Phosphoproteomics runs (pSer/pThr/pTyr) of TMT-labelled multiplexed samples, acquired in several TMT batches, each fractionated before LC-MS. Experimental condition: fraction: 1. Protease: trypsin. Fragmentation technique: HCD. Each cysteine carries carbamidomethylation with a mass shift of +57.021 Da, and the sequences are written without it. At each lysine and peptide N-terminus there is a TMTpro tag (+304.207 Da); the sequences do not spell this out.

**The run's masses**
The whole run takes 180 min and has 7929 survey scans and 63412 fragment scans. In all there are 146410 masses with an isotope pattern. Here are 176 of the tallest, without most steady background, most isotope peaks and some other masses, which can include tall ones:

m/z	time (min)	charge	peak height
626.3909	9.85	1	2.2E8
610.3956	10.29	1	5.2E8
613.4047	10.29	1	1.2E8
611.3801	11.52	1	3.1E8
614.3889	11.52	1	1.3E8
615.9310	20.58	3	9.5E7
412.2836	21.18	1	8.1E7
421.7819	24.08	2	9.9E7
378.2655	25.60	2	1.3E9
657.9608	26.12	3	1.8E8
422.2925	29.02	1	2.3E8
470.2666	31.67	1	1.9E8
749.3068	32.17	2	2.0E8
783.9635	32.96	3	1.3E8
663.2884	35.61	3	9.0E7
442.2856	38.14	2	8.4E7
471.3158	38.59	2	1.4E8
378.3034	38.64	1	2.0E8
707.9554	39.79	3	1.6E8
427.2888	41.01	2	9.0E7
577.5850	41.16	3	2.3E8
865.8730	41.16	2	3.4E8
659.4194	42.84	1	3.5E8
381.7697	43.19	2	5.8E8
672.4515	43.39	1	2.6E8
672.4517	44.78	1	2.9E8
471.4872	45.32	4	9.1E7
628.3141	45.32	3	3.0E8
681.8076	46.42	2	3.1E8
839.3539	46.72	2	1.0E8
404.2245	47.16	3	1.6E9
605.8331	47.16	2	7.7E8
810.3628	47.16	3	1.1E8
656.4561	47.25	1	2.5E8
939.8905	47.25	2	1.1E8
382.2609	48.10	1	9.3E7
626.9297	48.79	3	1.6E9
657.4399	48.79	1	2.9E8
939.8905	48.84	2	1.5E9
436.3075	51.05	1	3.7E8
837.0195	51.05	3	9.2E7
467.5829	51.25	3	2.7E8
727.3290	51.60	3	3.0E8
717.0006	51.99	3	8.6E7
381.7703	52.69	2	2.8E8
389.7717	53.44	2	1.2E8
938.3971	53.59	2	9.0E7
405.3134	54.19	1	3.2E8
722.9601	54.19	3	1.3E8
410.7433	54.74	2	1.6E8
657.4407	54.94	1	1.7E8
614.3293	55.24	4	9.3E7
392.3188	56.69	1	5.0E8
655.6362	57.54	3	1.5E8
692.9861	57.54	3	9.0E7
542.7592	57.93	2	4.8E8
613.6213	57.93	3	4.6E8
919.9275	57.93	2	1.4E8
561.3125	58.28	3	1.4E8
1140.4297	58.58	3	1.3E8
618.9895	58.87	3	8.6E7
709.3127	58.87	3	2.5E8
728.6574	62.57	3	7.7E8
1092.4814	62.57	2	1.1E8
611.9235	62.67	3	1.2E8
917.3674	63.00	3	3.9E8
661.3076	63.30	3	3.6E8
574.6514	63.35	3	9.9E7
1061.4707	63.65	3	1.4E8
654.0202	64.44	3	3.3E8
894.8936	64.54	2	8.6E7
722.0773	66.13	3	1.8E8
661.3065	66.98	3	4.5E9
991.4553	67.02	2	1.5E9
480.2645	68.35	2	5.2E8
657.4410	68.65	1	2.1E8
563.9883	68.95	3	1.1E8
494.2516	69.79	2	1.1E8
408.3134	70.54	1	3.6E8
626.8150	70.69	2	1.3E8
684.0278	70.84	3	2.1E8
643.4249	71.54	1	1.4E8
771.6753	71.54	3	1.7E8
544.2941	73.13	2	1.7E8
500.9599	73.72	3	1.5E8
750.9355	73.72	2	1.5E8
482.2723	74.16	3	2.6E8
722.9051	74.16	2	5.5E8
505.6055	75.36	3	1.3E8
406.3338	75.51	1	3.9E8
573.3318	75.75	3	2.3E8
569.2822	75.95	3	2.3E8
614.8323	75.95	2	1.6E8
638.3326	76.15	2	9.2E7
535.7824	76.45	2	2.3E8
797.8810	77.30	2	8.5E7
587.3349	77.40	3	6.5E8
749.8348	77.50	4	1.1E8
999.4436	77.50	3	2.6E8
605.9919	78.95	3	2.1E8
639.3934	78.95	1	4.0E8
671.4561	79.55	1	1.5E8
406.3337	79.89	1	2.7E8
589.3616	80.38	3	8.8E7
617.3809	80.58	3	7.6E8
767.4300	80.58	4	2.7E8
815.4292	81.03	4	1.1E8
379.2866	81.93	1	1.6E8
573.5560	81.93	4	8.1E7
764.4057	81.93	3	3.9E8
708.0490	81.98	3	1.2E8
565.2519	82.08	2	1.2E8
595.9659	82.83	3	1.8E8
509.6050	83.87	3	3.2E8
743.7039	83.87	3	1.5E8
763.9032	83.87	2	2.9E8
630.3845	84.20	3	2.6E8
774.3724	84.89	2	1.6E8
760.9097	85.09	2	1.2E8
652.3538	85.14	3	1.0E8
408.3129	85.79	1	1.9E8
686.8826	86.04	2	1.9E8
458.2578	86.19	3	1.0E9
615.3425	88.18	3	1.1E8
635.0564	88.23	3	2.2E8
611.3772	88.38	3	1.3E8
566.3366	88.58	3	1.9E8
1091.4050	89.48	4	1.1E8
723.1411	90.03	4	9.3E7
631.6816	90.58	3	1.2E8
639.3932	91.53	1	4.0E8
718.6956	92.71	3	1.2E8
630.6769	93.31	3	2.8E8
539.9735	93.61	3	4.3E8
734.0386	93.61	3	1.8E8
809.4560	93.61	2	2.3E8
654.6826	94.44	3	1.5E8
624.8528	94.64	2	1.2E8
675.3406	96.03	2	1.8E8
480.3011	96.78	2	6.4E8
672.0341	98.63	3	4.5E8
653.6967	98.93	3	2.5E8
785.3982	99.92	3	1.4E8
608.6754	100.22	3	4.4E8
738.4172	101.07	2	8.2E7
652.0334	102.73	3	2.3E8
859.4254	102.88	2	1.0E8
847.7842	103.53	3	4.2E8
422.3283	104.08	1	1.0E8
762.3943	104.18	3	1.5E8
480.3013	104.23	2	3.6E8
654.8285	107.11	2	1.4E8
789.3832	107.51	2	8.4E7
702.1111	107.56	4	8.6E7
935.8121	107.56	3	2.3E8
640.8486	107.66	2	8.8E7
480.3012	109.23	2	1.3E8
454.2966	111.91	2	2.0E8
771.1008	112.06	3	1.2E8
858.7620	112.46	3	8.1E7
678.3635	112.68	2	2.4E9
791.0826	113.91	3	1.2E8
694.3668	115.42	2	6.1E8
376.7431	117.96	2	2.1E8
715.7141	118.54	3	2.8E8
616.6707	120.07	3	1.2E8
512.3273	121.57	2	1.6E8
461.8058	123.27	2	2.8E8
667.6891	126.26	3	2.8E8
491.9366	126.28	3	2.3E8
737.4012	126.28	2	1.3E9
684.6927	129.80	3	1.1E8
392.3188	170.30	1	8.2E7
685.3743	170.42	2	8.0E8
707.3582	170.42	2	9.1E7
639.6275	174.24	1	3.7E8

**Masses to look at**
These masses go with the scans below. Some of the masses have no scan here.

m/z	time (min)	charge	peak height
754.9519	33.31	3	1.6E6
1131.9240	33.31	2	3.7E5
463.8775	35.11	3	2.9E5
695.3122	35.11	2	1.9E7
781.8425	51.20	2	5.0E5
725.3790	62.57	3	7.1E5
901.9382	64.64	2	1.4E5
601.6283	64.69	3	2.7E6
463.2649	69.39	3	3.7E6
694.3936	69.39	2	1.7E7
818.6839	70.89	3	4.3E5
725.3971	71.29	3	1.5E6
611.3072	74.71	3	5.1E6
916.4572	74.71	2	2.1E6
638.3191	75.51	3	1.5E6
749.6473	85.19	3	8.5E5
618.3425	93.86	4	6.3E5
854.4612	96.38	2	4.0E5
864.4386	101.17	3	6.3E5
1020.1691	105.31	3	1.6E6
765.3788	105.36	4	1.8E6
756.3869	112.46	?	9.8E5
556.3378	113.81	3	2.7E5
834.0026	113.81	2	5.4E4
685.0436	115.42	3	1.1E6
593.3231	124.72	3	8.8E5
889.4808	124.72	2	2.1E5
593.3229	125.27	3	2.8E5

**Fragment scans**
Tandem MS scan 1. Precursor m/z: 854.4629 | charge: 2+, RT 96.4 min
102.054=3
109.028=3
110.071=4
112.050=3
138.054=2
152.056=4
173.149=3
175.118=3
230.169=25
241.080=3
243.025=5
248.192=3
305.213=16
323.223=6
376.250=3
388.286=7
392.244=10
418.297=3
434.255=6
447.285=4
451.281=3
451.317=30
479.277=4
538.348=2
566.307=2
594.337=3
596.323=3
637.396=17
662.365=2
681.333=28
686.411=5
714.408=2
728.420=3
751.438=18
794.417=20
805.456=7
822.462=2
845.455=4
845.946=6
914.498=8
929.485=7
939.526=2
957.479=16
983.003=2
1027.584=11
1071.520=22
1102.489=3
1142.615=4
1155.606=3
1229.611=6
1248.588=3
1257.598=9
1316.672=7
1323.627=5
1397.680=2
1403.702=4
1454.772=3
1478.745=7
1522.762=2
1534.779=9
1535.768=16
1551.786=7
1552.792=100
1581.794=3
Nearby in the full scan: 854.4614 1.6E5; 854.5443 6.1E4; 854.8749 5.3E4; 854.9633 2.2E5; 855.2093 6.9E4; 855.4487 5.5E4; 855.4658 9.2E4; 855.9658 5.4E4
Labelled peaks: 305.213 [tag ion], 392.244 [b1], 451.281 [a2], 451.317 [y1], 479.277 [b2], 566.307 [b3], 637.396 [y2], 681.333 [b4], 751.438 [y3], 794.417 [b5], 845.455 [precursor-18^2], 845.946 [precursor-17^2], 914.498 [y4], 929.485 [a6], 957.479 [b6], 1027.584 [y5], 1071.520 [b7], 1142.615 [y6], 1229.611 [a8], 1257.598 [b8], 1316.672 [y8]
Match: SSSDLYNWK (0.99)

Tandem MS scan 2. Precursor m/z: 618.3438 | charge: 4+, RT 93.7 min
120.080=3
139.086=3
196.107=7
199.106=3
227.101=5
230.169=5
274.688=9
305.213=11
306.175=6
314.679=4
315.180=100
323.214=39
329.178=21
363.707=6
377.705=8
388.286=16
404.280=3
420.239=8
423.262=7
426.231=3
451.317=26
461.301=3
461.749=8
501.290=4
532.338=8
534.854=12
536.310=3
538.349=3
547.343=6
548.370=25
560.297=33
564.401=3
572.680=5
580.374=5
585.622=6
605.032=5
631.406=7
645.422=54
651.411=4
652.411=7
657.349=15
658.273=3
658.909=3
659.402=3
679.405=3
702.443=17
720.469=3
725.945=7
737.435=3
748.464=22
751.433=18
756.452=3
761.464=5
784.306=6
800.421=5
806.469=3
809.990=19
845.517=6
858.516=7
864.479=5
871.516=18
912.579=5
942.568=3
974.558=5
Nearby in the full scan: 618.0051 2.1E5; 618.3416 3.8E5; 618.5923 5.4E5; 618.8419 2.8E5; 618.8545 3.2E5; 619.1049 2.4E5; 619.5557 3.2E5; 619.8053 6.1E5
Labelled peaks: 120.080 [imm(F)], 199.106 [int PE-28], 227.101 [int PE], 274.688 [y2^2], 305.213 [tag ion], 323.214 [y3^2], 420.239 [b1], 451.317 [y1], 548.370 [y2], 560.297 [b3-98], 572.680 [y10^3], 580.374 [int FK], 605.032 [y11^3], 645.422 [y3], 651.411 [int AFK], 652.411 [y6^2], 657.349 [b4-98], 658.273 [b3], 659.402 [int KPE], 725.945 [y7^2], 748.464 [int PAFK], 751.433 [b9-98^2], 756.452 [y4-18], 761.464 [y8^2], 800.421 [b9^2], 806.469 [int FKPE], 809.990 [y9^2], 845.517 [int PPAFK], 858.516 [y10^2], 864.479 [b11-98^2], 871.516 [y5], 942.568 [int PPPAFK], 974.558 [int PAFKPE]
Match: DAS[+79.9663]PPPAFKPEPPK (0.98)

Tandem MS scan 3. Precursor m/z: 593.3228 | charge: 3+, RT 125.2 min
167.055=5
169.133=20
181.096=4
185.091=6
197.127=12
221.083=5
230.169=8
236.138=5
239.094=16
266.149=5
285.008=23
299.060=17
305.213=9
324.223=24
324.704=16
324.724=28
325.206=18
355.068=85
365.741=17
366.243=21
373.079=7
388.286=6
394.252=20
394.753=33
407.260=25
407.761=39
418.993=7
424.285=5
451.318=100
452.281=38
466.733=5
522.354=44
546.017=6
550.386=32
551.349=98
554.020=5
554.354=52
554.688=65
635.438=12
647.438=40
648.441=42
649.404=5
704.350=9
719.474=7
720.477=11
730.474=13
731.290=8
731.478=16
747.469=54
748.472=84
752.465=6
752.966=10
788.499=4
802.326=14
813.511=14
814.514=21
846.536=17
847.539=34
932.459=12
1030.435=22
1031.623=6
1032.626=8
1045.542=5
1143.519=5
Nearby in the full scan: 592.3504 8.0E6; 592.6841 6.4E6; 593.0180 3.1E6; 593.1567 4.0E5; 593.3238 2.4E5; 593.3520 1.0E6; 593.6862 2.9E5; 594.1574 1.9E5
Labelled peaks: 305.213 [tag ion], 451.318 [y1], 522.354 [y2], 635.438 [y3], 704.350 [b5-98], 731.290 [b4], 802.326 [b5], 932.459 [b7-98], 1030.435 [b7], 1045.542 [b8-98], 1143.519 [b8]
Match: SGS[+79.9663]DALDLIAK (0.85) or S[+79.9663]GSDALDLIAK (0.10)
The peaks do not settle the modification site.

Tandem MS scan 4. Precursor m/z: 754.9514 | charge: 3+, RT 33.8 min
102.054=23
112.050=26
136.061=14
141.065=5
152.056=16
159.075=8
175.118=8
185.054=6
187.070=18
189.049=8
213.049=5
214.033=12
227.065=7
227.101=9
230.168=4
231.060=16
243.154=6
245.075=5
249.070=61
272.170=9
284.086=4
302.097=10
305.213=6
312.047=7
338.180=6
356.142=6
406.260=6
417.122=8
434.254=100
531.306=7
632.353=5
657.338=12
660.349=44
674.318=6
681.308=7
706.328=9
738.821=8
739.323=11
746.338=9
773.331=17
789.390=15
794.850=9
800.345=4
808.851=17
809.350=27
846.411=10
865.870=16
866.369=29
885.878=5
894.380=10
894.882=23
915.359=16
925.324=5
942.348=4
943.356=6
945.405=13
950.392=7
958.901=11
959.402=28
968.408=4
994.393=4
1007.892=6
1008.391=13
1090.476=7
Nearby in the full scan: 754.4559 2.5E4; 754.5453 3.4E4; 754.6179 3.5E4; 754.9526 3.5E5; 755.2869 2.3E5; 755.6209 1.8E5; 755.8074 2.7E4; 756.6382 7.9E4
Labelled peaks: 102.054 [imm(E)], 159.075 [int EG-28], 187.070 [int EG], 227.065 [int ED-18], 227.101 [int PE], 231.060 [y2-18], 245.075 [int ED], 249.070 [y2], 284.086 [int GED-18], 302.097 [int GED], 305.213 [tag ion], 356.142 [int PEE], 406.260 [a1], 417.122 [y4-18], 434.254 [b1], 531.306 [b2], 632.353 [a3], 660.349 [b3], 681.308 [b9^2], 738.821 [b10^2], 739.323 [b10^2 M+1], 773.331 [b11-98^2], 789.390 [b4], 808.851 [b12-98^2], 809.350 [b12-98^2 M+1], 846.411 [b5], 865.870 [b13-98^2], 866.369 [b13-98^2 M+1], 894.380 [b14-98^2], 958.901 [b15-98^2], 1007.892 [b15^2], 1008.391 [b15^2 M+1], 1090.476 [b7]
Match: EPEEGEDDRDS[+79.9663]ANGEDD (0.99)

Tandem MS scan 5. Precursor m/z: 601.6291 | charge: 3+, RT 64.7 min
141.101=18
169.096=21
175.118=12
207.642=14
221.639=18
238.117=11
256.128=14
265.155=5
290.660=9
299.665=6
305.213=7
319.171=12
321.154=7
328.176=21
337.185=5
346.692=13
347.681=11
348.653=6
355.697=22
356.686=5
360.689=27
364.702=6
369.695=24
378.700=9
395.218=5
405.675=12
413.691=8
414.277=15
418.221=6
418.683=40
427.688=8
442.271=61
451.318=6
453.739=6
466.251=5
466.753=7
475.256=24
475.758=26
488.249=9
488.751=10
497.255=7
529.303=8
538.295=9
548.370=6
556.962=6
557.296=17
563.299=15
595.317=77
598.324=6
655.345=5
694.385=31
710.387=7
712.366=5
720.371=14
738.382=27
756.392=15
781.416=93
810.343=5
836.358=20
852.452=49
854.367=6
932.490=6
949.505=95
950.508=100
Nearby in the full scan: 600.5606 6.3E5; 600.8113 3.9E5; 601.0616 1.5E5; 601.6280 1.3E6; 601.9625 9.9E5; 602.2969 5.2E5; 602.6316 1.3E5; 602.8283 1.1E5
Labelled peaks: 141.101 [int PA-28], 169.096 [int PA], 175.118 [y1], 221.639 [b1^2], 238.117 [int GTP-18], 256.128 [int GTP], 265.155 [b2^2], 299.665 [b3-98^2], 305.213 [tag ion], 321.154 [y2-17], 328.176 [b4-98^2], 348.653 [b3^2], 378.700 [b5-98^2], 414.277 [a1], 418.221 [y8-17^2], 418.683 [b5-18^2], 427.688 [b5^2], 442.271 [b1], 466.251 [y9-18^2], 475.256 [y9^2], 475.758 [y9^2 M+1], 529.303 [b2], 538.295 [y4], 595.317 [y5], 598.324 [b3-98], 655.345 [b4-98], 694.385 [y6], 756.392 [b5-98], 781.416 [y7], 836.358 [b5-18], 852.452 [y8], 854.367 [b5], 949.505 [y9], 950.508 [y9 M+1]
Match: HSS[+79.9663]GTPASVGSLYR (0.98)

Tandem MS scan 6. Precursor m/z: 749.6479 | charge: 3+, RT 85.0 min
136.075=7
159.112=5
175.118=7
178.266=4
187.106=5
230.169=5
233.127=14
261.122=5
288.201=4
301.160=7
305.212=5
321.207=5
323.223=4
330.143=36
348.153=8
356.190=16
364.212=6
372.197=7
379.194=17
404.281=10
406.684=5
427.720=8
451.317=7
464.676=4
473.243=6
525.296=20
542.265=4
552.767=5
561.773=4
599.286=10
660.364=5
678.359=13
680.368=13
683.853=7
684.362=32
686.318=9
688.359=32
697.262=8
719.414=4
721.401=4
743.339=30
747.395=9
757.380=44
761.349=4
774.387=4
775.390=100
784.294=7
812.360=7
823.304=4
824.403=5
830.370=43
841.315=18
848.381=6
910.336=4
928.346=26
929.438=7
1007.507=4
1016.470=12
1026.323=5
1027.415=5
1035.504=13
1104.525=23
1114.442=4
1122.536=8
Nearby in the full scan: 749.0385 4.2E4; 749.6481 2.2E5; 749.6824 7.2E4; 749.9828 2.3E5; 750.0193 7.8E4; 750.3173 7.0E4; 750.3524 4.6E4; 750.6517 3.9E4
Labelled peaks: 136.075 [imm(Y)], 159.112 [int SV-28], 175.118 [y1], 187.106 [int SV], 233.127 [int PY-28], 261.122 [int PY], 301.160 [y3-98], 305.212 [tag ion], 330.143 [int YSP-18], 348.153 [int YSP], 372.197 [y4-98], 464.676 [y10-98^2], 473.243 [y5-98], 525.296 [b2], 660.364 [a3], 688.359 [b3], 697.262 [y7-98], 747.395 [a4], 757.380 [b4-18], 775.390 [b4], 784.294 [y8-98], 841.315 [y9-98], 928.346 [y10-98], 1007.507 [a6], 1026.323 [y10], 1027.415 [y11-98], 1035.504 [b6], 1104.525 [b7-18], 1114.442 [y12-98], 1122.536 [b7]
Match: GYYSPYSVSGSGS[+79.9663]TAGS[+79.9663]R (0.85) or GYYSPYSVSGS[+79.9663]GSTAGS[+79.9663]R (0.10)
The peaks do not settle the modification site.

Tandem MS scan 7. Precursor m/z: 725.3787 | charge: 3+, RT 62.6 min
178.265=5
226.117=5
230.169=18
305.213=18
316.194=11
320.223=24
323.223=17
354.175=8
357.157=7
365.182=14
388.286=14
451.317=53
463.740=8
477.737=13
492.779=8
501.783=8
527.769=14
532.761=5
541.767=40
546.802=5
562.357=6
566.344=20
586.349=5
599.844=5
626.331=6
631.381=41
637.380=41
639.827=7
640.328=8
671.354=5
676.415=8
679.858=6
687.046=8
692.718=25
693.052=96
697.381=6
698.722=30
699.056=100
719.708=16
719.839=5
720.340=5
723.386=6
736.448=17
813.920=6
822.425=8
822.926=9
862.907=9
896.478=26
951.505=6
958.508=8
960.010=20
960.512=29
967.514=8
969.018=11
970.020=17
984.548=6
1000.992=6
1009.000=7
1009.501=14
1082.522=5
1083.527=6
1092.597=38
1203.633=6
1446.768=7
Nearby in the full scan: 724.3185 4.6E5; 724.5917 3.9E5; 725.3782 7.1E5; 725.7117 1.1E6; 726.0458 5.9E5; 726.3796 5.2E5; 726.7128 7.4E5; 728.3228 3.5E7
Labelled peaks: 226.117 [int PQ], 305.213 [tag ion], 316.194 [b3-98^2], 354.175 [int PQQ], 357.157 [int PVC], 365.182 [b3^2], 451.317 [y1], 477.737 [b5^2], 492.779 [b6-98^2], 532.761 [b6-18^2], 541.767 [b6^2], 546.802 [y7^2], 562.357 [b2], 566.344 [y2], 631.381 [b3-98], 637.380 [y3], 639.827 [b8^2], 640.328 [b8^2 M+1], 692.718 [precursor-98^3], 719.708 [precursor-17^3], 719.839 [b9^2], 720.340 [b9^2 M+1], 723.386 [y10^2], 736.448 [y4], 896.478 [y5], 984.548 [b6-98], 1082.522 [b6], 1083.527 [b6 M+1], 1092.597 [y7], 1203.633 [y8-17]
Match: TRS[+79.9663]PQQPVCVADK (0.98)

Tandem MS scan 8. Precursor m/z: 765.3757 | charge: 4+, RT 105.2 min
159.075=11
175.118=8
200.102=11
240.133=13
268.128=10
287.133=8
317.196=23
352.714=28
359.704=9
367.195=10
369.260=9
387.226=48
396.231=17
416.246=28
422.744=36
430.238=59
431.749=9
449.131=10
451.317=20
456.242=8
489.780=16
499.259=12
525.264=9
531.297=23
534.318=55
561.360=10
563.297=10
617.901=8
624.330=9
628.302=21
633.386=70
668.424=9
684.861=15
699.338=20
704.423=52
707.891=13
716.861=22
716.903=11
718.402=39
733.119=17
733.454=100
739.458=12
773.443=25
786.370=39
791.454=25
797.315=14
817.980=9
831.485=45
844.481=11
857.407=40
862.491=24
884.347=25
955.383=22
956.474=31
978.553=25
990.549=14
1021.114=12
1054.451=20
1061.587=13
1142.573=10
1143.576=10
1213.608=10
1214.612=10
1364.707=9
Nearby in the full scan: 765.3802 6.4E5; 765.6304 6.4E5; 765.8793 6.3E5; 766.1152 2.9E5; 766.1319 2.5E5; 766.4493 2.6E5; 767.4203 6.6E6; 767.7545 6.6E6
Labelled peaks: 159.075 [int AS], 175.118 [y1], 200.102 [int AQ], 287.133 [int SAQ], 430.238 [y4], 456.242 [int PTSVA], 499.259 [y5-98], 534.318 [b3], 628.302 [y6-98], 633.386 [b4], 699.338 [y7-98], 704.423 [b5], 773.443 [b6-18], 786.370 [y8-98], 791.454 [b6], 797.315 [y7], 844.481 [b7-18], 857.407 [y9-98], 862.491 [b7], 884.347 [y8], 955.383 [y9], 956.474 [y10-98], 990.549 [b8], 1054.451 [y10], 1061.587 [b9], 1142.573 [y12-98], 1143.576 [y12-98 M+1], 1213.608 [y13-98], 1214.612 [y13-98 M+1]
Match: GTAVASAQANSTPTSVASVVASAES[+79.9663]PASR (0.99)

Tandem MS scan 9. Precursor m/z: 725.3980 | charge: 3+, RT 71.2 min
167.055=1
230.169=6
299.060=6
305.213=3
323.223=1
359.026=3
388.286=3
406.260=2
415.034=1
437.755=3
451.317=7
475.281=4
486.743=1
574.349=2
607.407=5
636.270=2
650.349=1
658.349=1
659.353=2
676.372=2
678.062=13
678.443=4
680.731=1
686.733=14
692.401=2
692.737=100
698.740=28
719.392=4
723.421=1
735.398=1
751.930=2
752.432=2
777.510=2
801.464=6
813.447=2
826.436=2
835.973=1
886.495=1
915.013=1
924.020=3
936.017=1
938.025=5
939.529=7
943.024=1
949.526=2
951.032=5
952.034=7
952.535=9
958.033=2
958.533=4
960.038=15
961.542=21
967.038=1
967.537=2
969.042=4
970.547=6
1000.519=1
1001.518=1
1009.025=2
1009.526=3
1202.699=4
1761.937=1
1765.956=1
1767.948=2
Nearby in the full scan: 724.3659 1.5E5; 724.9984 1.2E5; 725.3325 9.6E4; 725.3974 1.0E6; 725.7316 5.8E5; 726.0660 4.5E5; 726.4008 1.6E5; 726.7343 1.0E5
Labelled peaks: 305.213 [tag ion], 406.260 [b1], 437.755 [b6-98^2], 451.317 [y1], 475.281 [b2-98], 486.743 [b6^2], 574.349 [b3-98], 607.407 [y3], 650.349 [b10-98^2], 678.443 [y4], 692.737 [precursor-98^3], 719.392 [precursor-18^3], 723.421 [y11^2], 735.398 [b12-98^2], 751.930 [y12^2], 752.432 [y12^2 M+1], 777.510 [y5], 801.464 [y13^2], 813.447 [b14-98^2], 835.973 [y14-98^2], 1202.699 [y9]
Match: TS[+79.9663]VGSRPQAEVAGVK (0.99)

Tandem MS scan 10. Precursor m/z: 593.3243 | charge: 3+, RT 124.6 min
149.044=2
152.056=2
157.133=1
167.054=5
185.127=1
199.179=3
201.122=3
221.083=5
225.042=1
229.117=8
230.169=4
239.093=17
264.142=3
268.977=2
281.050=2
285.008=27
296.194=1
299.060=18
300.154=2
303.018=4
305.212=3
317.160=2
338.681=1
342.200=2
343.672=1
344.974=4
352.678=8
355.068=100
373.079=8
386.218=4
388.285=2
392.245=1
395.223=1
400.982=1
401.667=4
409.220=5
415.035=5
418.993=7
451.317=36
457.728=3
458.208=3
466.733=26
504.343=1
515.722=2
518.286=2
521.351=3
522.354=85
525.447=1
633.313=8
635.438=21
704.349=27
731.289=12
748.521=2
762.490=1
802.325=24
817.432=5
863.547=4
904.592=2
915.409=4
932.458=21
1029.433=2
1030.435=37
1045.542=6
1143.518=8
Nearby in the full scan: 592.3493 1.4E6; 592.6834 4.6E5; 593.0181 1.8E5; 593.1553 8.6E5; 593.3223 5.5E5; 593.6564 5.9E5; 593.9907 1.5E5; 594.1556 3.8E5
Same precursor as scan 3. Shared peaks include that scan's b4, b5, b7, b8, y1, y2 and y3.
Labelled peaks: 157.133 [int AL-28], 185.127 [int AL], 201.122 [int LD-28], 229.117 [int LD], 300.154 [int DAL], 305.212 [tag ion], 342.200 [int LDL], 392.245 [b1], 451.317 [y1], 504.343 [y2-18], 518.286 [b3-98], 522.354 [y2], 633.313 [b4-98], 635.438 [y3], 704.349 [b5-98], 731.289 [b4], 748.521 [y4], 802.325 [b5], 817.432 [b6-98], 863.547 [y5], 915.409 [b6], 932.458 [b7-98], 1030.435 [b7], 1045.542 [b8-98], 1143.518 [b8]
Match: SGS[+79.9663]DALDLIAK (0.90) or S[+79.9663]GSDALDLIAK (0.05)
The peaks do not settle the modification site.

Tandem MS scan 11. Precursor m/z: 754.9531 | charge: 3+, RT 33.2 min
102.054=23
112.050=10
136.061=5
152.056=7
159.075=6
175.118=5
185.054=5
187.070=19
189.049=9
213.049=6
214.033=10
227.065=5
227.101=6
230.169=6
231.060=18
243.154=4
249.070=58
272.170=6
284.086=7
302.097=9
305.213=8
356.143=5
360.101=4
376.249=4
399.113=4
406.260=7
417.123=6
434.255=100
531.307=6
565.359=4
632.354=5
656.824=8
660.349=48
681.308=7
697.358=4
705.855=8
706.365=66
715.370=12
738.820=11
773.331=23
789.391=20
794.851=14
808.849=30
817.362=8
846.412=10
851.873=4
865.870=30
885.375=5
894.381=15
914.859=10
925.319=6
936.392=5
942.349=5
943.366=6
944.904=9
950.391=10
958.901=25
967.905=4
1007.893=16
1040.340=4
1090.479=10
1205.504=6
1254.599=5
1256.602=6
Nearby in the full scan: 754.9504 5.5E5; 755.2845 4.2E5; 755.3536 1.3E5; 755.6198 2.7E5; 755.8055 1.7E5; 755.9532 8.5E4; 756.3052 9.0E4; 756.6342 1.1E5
Same precursor as scan 4. Recurring here: that scan's b3, b4, b5, b7, b9^2, b10^2, b15^2 and y2.
Labelled peaks: 102.054 [imm(E)], 159.075 [int EG-28], 187.070 [int EG], 227.101 [int PE], 231.060 [y2-18], 249.070 [y2], 284.086 [int GED-18], 302.097 [int GED], 305.213 [tag ion], 356.143 [int PEE], 360.101 [y3-18], 406.260 [a1], 417.123 [y4-18], 434.255 [b1], 531.307 [b2], 632.354 [a3], 660.349 [b3], 681.308 [b9^2], 738.820 [b10^2], 773.331 [b11-98^2], 789.391 [b4], 808.849 [b12-98^2], 846.412 [b5], 865.870 [b13-98^2], 894.381 [b14-98^2], 914.859 [b13^2], 943.366 [b14^2], 958.901 [b15-98^2], 1007.893 [b15^2], 1090.479 [b7], 1205.504 [b8]
Match: EPEEGEDDRDS[+79.9663]ANGEDD (0.99)

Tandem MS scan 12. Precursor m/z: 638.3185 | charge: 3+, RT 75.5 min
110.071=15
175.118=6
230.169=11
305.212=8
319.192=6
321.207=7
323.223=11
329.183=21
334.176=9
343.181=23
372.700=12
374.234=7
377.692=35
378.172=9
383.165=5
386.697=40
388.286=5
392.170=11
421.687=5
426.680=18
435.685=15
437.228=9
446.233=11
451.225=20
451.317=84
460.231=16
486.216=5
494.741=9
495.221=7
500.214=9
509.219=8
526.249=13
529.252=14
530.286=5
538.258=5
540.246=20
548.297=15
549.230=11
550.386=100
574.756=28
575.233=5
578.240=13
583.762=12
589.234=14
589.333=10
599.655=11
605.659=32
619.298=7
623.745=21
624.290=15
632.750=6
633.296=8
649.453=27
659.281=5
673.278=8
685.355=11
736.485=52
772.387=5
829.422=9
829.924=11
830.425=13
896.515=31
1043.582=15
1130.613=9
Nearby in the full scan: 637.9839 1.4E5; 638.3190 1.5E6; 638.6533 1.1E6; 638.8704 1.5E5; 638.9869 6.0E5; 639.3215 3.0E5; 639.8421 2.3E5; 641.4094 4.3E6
Labelled peaks: 110.071 [imm(H)], 305.212 [tag ion], 343.181 [b4-98^2], 383.165 [b4-18^2], 386.697 [b5-98^2], 392.170 [b4^2], 426.680 [b5-18^2], 435.685 [b5^2], 451.317 [y1], 460.231 [b6-98^2], 500.214 [b6-18^2], 509.219 [b6^2], 540.246 [b7-98^2], 548.297 [b3-98], 550.386 [y2], 583.762 [b8-98^2], 589.234 [b7^2], 605.659 [precursor-98^3], 623.745 [b8-18^2], 632.750 [b8^2], 633.296 [b9-98^2], 649.453 [y3], 673.278 [b9-18^2], 685.355 [b4-98], 736.485 [y4], 772.387 [b5-98], 896.515 [y5], 1043.582 [y6], 1130.613 [y7]
Match: S[+79.9663]SSHSFCSVVK (0.85) or SS[+79.9663]SHSFCSVVK (0.05) or SSS[+79.9663]HSFCSVVK (0.05)
The peaks do not settle the modification site.

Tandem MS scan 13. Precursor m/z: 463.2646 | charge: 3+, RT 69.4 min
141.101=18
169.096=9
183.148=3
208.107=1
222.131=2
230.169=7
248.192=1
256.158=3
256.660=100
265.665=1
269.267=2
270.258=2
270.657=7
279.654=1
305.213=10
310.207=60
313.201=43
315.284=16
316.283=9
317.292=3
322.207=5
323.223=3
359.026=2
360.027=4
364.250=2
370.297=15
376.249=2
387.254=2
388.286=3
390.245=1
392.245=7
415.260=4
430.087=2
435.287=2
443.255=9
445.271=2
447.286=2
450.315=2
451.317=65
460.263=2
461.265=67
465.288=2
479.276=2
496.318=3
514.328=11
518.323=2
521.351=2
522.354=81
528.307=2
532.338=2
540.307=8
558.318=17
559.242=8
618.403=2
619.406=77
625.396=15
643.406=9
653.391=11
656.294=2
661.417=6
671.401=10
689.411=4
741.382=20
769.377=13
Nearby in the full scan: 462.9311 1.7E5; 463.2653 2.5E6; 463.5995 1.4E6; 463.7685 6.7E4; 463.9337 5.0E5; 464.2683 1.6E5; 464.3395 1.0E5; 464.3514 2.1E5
Labelled peaks: 141.101 [int PA-28], 169.096 [int PA], 305.213 [tag ion], 310.207 [y3^2], 364.250 [a1], 392.245 [b1], 451.317 [y1], 461.265 [b2-98], 522.354 [y2], 558.318 [b3-98], 559.242 [b2], 619.406 [y3], 656.294 [b3], 671.401 [b4-98], 741.382 [a4], 769.377 [b4]
Match: SS[+79.9663]PLPAK (0.98)

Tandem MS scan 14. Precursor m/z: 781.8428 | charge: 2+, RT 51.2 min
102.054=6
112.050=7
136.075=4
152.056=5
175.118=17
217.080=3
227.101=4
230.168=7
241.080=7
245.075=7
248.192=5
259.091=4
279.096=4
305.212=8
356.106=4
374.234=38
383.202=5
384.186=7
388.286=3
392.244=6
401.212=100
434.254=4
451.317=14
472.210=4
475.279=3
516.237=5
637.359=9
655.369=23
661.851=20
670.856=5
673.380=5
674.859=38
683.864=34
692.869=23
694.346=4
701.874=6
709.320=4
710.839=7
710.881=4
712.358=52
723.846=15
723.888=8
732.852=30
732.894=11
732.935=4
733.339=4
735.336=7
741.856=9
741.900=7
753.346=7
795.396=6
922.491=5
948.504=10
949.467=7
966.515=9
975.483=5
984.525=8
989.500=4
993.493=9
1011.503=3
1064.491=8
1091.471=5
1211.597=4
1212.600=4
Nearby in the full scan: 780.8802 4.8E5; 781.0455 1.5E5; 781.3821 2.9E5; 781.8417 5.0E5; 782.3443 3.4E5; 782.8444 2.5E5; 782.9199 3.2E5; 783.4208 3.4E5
Labelled peaks: 102.054 [imm(E)], 175.118 [y1], 305.212 [tag ion], 383.202 [y3-18], 384.186 [y3-17], 401.212 [y3], 472.210 [b1], 516.237 [y4], 694.346 [y6-18], 712.358 [y6], 732.852 [precursor-98^2], 753.346 [b4-98], 795.396 [y7-98], 949.467 [b6-98], 993.493 [y9-98], 1064.491 [b7-98], 1091.471 [y9]
Match: S[+79.9663]PTT[+79.9663]PVDPER (0.98)

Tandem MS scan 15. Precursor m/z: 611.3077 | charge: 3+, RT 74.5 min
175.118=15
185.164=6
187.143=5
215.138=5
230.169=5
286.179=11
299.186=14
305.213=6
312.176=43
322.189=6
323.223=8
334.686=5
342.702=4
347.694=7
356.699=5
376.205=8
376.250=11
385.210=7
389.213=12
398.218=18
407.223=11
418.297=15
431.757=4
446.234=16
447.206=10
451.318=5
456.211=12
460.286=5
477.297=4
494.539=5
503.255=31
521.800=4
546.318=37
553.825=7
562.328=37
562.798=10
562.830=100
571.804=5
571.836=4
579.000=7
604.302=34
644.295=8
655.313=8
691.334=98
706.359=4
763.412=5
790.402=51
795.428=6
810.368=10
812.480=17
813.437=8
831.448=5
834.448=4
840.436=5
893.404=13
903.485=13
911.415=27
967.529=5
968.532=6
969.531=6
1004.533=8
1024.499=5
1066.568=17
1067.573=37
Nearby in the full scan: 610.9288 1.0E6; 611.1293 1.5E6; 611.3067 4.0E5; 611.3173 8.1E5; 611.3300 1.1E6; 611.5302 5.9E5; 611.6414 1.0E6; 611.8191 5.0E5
Labelled peaks: 175.118 [y1], 305.213 [tag ion], 376.250 [b1], 446.234 [y4], 477.297 [b2], 503.255 [y5], 546.318 [b3-98], 604.302 [y6], 644.295 [b3], 691.334 [y7], 790.402 [y8], 810.368 [b5-18], 831.448 [b6-98], 903.485 [y9], 911.415 [b6-18], 1004.533 [y10], 1024.499 [b7-18]
Match: ATS[+79.9663]PSTLVSTGPSSR (0.98)

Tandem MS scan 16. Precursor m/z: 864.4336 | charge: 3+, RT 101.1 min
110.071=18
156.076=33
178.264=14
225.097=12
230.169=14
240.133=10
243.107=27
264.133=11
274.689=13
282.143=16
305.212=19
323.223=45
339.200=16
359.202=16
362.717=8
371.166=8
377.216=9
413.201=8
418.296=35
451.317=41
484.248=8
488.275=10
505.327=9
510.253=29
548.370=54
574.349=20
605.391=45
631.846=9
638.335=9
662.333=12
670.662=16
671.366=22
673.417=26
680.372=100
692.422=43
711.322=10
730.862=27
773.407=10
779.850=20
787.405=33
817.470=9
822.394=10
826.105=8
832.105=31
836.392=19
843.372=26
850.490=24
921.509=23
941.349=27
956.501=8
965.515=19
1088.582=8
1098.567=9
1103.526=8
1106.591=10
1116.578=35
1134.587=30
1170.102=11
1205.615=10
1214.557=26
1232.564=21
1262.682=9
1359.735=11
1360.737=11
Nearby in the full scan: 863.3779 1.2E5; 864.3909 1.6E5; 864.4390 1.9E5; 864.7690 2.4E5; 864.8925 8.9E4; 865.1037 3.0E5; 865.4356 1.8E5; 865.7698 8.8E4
Labelled peaks: 264.133 [int PPS-18], 274.689 [y2^2], 282.143 [int PPS], 305.212 [tag ion], 413.201 [int PSLD], 418.296 [b1], 451.317 [y1], 505.327 [b2], 510.253 [int PPSLD], 548.370 [y2], 574.349 [b3-98], 605.391 [y3], 631.846 [y10^2], 671.366 [y11-18^2], 673.417 [b4-98], 680.372 [y11^2], 692.422 [y4], 817.470 [b6-98], 850.490 [y6], 965.515 [y7], 1103.526 [b8], 1134.587 [b9-98], 1214.557 [b9-18], 1232.564 [b9], 1262.682 [y10], 1359.735 [y11], 1360.737 [y11 M+1]
Match: LSS[+79.9663]VSGSTEPPSLDGTSGPK (0.60) or LSSVS[+79.9663]GSTEPPSLDGTSGPK (0.20)
The peaks do not settle the modification site.

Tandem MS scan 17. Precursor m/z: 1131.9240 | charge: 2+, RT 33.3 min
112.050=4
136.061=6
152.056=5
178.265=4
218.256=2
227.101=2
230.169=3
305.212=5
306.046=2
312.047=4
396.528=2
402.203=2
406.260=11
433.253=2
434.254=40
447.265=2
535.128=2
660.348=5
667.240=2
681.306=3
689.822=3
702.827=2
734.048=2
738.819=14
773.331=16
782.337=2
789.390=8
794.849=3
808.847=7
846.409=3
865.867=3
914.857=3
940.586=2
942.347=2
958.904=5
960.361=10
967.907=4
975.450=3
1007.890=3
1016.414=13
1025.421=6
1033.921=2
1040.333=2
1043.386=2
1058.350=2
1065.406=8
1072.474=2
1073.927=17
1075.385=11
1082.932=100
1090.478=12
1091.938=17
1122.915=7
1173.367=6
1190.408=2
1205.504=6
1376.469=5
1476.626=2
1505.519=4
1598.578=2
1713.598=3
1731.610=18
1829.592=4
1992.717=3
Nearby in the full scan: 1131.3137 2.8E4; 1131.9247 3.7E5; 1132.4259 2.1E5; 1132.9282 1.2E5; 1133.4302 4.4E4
The same neutral mass as scan 4, in a different charge state and at about the same time. Shared peaks include scan 4's b1, b3, b4, b5, b7, b9^2, b10^2 and b15^2.
Labelled peaks: 227.101 [int PE], 305.212 [tag ion], 406.260 [a1], 434.254 [b1], 660.348 [b3], 681.306 [b9^2], 738.819 [b10^2], 773.331 [b11-98^2], 789.390 [b4], 808.847 [b12-98^2], 846.409 [b5], 865.867 [b13-98^2], 914.857 [b13^2], 958.904 [b15-98^2], 960.361 [y9-98], 975.450 [b6], 1007.890 [b15^2], 1016.414 [b16-98^2], 1040.333 [y9-18], 1065.406 [b16^2], 1072.474 [b7-18], 1075.385 [y10-98], 1082.932 [precursor-98^2], 1090.478 [b7], 1122.915 [precursor-18^2], 1173.367 [y10], 1190.408 [y11-98], 1205.504 [b8], 1376.469 [y13-98], 1476.626 [b10], 1505.519 [y14-98], 1731.610 [y16-98], 1829.592 [y16]
Match: EPEEGEDDRDS[+79.9663]ANGEDD (0.99)

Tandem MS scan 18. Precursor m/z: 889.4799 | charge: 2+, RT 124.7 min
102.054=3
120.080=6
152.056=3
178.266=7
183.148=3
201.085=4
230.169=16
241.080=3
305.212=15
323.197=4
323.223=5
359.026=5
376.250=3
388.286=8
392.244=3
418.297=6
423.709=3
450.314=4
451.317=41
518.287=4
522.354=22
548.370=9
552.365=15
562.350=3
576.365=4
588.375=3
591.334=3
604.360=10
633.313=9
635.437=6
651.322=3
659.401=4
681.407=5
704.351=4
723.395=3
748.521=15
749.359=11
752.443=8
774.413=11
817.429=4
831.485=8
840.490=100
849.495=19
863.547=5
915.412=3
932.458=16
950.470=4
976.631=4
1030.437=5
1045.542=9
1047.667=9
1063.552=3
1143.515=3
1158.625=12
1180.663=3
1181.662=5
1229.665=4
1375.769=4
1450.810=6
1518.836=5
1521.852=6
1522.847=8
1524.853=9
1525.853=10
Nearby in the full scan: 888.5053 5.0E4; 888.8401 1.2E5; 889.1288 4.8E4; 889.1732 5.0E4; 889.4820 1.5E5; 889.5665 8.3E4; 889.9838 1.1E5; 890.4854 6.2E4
Same neutral mass as scan 3, in a different charge state. Recurring here: that scan's b7, b8, y1, y2 and y3.
Labelled peaks: 305.212 [tag ion], 392.244 [b1], 451.317 [y1], 518.287 [b3-98], 522.354 [y2], 633.313 [b4-98], 635.437 [y3], 704.351 [b5-98], 748.521 [y4], 817.429 [b6-98], 840.490 [precursor-98^2], 863.547 [y5], 915.412 [b6], 932.458 [b7-98], 976.631 [y6], 1030.437 [b7], 1045.542 [b8-98], 1047.667 [y7], 1143.515 [b8], 1158.625 [b9-98], 1229.665 [b10-98]
Match: SGS[+79.9663]DALDLIAK (0.95)

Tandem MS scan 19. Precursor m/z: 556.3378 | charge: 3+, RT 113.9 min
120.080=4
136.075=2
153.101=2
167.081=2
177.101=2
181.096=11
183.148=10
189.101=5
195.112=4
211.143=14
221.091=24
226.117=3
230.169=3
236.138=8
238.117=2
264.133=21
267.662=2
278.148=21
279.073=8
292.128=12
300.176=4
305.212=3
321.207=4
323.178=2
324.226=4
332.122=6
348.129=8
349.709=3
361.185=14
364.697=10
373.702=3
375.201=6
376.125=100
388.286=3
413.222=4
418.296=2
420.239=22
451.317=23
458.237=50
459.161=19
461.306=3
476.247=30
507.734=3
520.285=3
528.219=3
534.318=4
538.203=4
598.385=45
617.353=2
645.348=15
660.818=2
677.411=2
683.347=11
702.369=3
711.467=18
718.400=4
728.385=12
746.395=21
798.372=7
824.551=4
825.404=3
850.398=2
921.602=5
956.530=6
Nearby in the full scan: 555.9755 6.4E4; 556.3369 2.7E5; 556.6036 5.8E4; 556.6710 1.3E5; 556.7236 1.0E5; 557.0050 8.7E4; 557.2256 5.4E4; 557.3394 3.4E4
Labelled peaks: 120.080 [imm(F)], 305.212 [tag ion], 324.226 [int PLI], 420.239 [b1], 451.317 [y1], 461.306 [y5^2], 598.385 [y2], 617.353 [a3], 645.348 [b3], 711.467 [y3], 718.400 [a4], 728.385 [b4-18], 746.395 [b4], 824.551 [y4], 921.602 [y5], 956.530 [b6]
Match: DPQTPLIFK (0.99)

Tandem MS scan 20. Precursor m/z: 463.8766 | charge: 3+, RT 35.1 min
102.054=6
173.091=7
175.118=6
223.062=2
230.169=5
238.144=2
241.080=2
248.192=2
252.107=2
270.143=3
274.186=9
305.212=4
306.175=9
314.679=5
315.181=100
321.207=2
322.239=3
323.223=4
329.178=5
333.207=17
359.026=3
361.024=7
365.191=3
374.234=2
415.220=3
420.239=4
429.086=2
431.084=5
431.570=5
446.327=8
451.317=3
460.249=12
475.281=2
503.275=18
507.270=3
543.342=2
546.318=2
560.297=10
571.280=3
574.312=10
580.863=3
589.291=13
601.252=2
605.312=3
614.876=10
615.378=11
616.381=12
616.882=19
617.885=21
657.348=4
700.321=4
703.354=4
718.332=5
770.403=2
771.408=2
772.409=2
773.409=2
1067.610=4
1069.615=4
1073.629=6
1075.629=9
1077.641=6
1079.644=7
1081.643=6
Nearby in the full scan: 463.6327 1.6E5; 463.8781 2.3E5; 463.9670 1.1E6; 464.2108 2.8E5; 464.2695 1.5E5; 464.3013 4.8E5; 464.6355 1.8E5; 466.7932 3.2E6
Labelled peaks: 102.054 [imm(E)], 175.118 [y1], 274.186 [y2], 305.212 [tag ion], 460.249 [y4], 503.275 [b2-98], 571.280 [y5-18], 574.312 [b3-98], 589.291 [y5], 601.252 [b2], 700.321 [y6-18], 703.354 [b4-98], 718.332 [y6]
Match: S[+79.9663]EAEEGEVR (0.99)

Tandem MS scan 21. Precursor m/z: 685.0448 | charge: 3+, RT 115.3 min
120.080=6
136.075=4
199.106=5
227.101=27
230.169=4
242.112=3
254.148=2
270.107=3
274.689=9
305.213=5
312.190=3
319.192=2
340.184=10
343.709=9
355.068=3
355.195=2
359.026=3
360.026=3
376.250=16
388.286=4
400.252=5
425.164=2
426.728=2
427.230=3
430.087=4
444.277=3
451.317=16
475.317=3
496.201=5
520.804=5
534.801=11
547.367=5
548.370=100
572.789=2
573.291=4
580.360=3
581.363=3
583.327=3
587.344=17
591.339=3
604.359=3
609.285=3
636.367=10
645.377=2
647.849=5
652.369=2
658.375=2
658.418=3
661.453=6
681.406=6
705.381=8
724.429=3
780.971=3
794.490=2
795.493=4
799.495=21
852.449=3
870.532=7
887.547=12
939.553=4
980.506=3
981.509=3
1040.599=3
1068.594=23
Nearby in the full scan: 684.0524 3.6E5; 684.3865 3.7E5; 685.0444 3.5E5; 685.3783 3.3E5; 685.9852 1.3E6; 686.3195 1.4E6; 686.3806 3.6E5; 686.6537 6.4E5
Labelled peaks: 199.106 [int EP-28], 227.101 [int EP], 274.689 [y2^2], 305.213 [tag ion], 340.184 [int PEI], 376.250 [b1], 444.277 [y5^2], 451.317 [y1], 548.370 [y2], 587.344 [b3], 661.453 [y3], 799.495 [b5], 870.532 [b6], 887.547 [y5], 939.553 [b7-98], 1068.594 [b8-98]
Match: APNVLAS[+79.9663]EPEIPK (0.99)

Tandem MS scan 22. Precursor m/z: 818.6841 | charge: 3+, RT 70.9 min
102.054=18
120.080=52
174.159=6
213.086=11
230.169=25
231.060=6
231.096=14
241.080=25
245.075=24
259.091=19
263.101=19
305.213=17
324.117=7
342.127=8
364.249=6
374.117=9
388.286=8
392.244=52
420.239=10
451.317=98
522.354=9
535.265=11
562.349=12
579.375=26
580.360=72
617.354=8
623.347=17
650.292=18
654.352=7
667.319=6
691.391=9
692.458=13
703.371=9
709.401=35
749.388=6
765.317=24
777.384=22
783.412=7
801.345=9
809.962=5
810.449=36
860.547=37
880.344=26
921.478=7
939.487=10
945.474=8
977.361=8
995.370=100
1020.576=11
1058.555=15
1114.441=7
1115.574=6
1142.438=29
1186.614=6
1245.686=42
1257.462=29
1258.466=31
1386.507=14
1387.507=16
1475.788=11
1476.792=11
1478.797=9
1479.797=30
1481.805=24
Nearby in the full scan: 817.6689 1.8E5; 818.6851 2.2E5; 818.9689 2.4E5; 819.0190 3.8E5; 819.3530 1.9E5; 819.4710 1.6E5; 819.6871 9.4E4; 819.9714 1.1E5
Labelled peaks: 102.054 [imm(E)], 120.080 [imm(F)], 213.086 [int ET-18], 231.060 [int DD], 231.096 [int ET], 241.080 [int EE-18], 245.075 [int DE], 259.091 [int EE], 263.101 [int DF], 305.213 [tag ion], 374.117 [int DEE], 392.244 [a1], 420.239 [b1], 451.317 [y1], 535.265 [b2], 562.349 [y2-18], 580.360 [y2], 650.292 [b3], 691.391 [y3-18], 709.401 [y3], 765.317 [b4], 810.449 [y4], 880.344 [b5], 921.478 [y5-18], 939.487 [y5], 977.361 [b6-18], 995.370 [b6], 1114.441 [a7], 1142.438 [b7], 1257.462 [b8], 1258.466 [b8 M+1], 1386.507 [b9], 1387.507 [b9 M+1]
Match: DDDDDDFDEEETEEK (0.99)

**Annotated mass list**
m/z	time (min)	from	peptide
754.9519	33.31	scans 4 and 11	EPEEGEDDRDS[+79.9663]ANGEDD
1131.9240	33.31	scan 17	EPEEGEDDRDS[+79.9663]ANGEDD
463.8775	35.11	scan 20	S[+79.9663]EAEEGEVR
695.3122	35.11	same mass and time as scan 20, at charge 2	S[+79.9663]EAEEGEVR
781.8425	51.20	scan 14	S[+79.9663]PTT[+79.9663]PVDPER
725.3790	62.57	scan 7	TRS[+79.9663]PQQPVCVADK
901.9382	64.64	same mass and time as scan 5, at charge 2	HSS[+79.9663]GTPASVGSLYR
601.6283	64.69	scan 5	HSS[+79.9663]GTPASVGSLYR
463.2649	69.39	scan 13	SS[+79.9663]PLPAK
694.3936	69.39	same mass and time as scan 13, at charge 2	SS[+79.9663]PLPAK
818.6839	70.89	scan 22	DDDDDDFDEEETEEK
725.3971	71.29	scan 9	TS[+79.9663]VGSRPQAEVAGVK
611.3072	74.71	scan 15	ATS[+79.9663]PSTLVSTGPSSR
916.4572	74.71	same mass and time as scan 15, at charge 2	ATS[+79.9663]PSTLVSTGPSSR
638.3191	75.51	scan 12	S[+79.9663]SSHSFCSVVK (site uncertain)
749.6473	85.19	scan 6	GYYSPYSVSGSGS[+79.9663]TAGS[+79.9663]R (site uncertain)
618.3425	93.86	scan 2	DAS[+79.9663]PPPAFKPEPPK
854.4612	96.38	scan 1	SSSDLYNWK
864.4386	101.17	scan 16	LSS[+79.9663]VSGSTEPPSLDGTSGPK (site uncertain)
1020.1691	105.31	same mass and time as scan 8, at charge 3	GTAVASAQANSTPTSVASVVASAES[+79.9663]PASR
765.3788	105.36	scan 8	GTAVASAQANSTPTSVASVVASAES[+79.9663]PASR
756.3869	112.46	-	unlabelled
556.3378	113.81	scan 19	DPQTPLIFK
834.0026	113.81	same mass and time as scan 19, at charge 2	DPQTPLIFK
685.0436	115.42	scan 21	APNVLAS[+79.9663]EPEIPK
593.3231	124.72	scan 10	SGS[+79.9663]DALDLIAK (site uncertain)
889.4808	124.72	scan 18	SGS[+79.9663]DALDLIAK
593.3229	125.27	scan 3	SGS[+79.9663]DALDLIAK (site uncertain)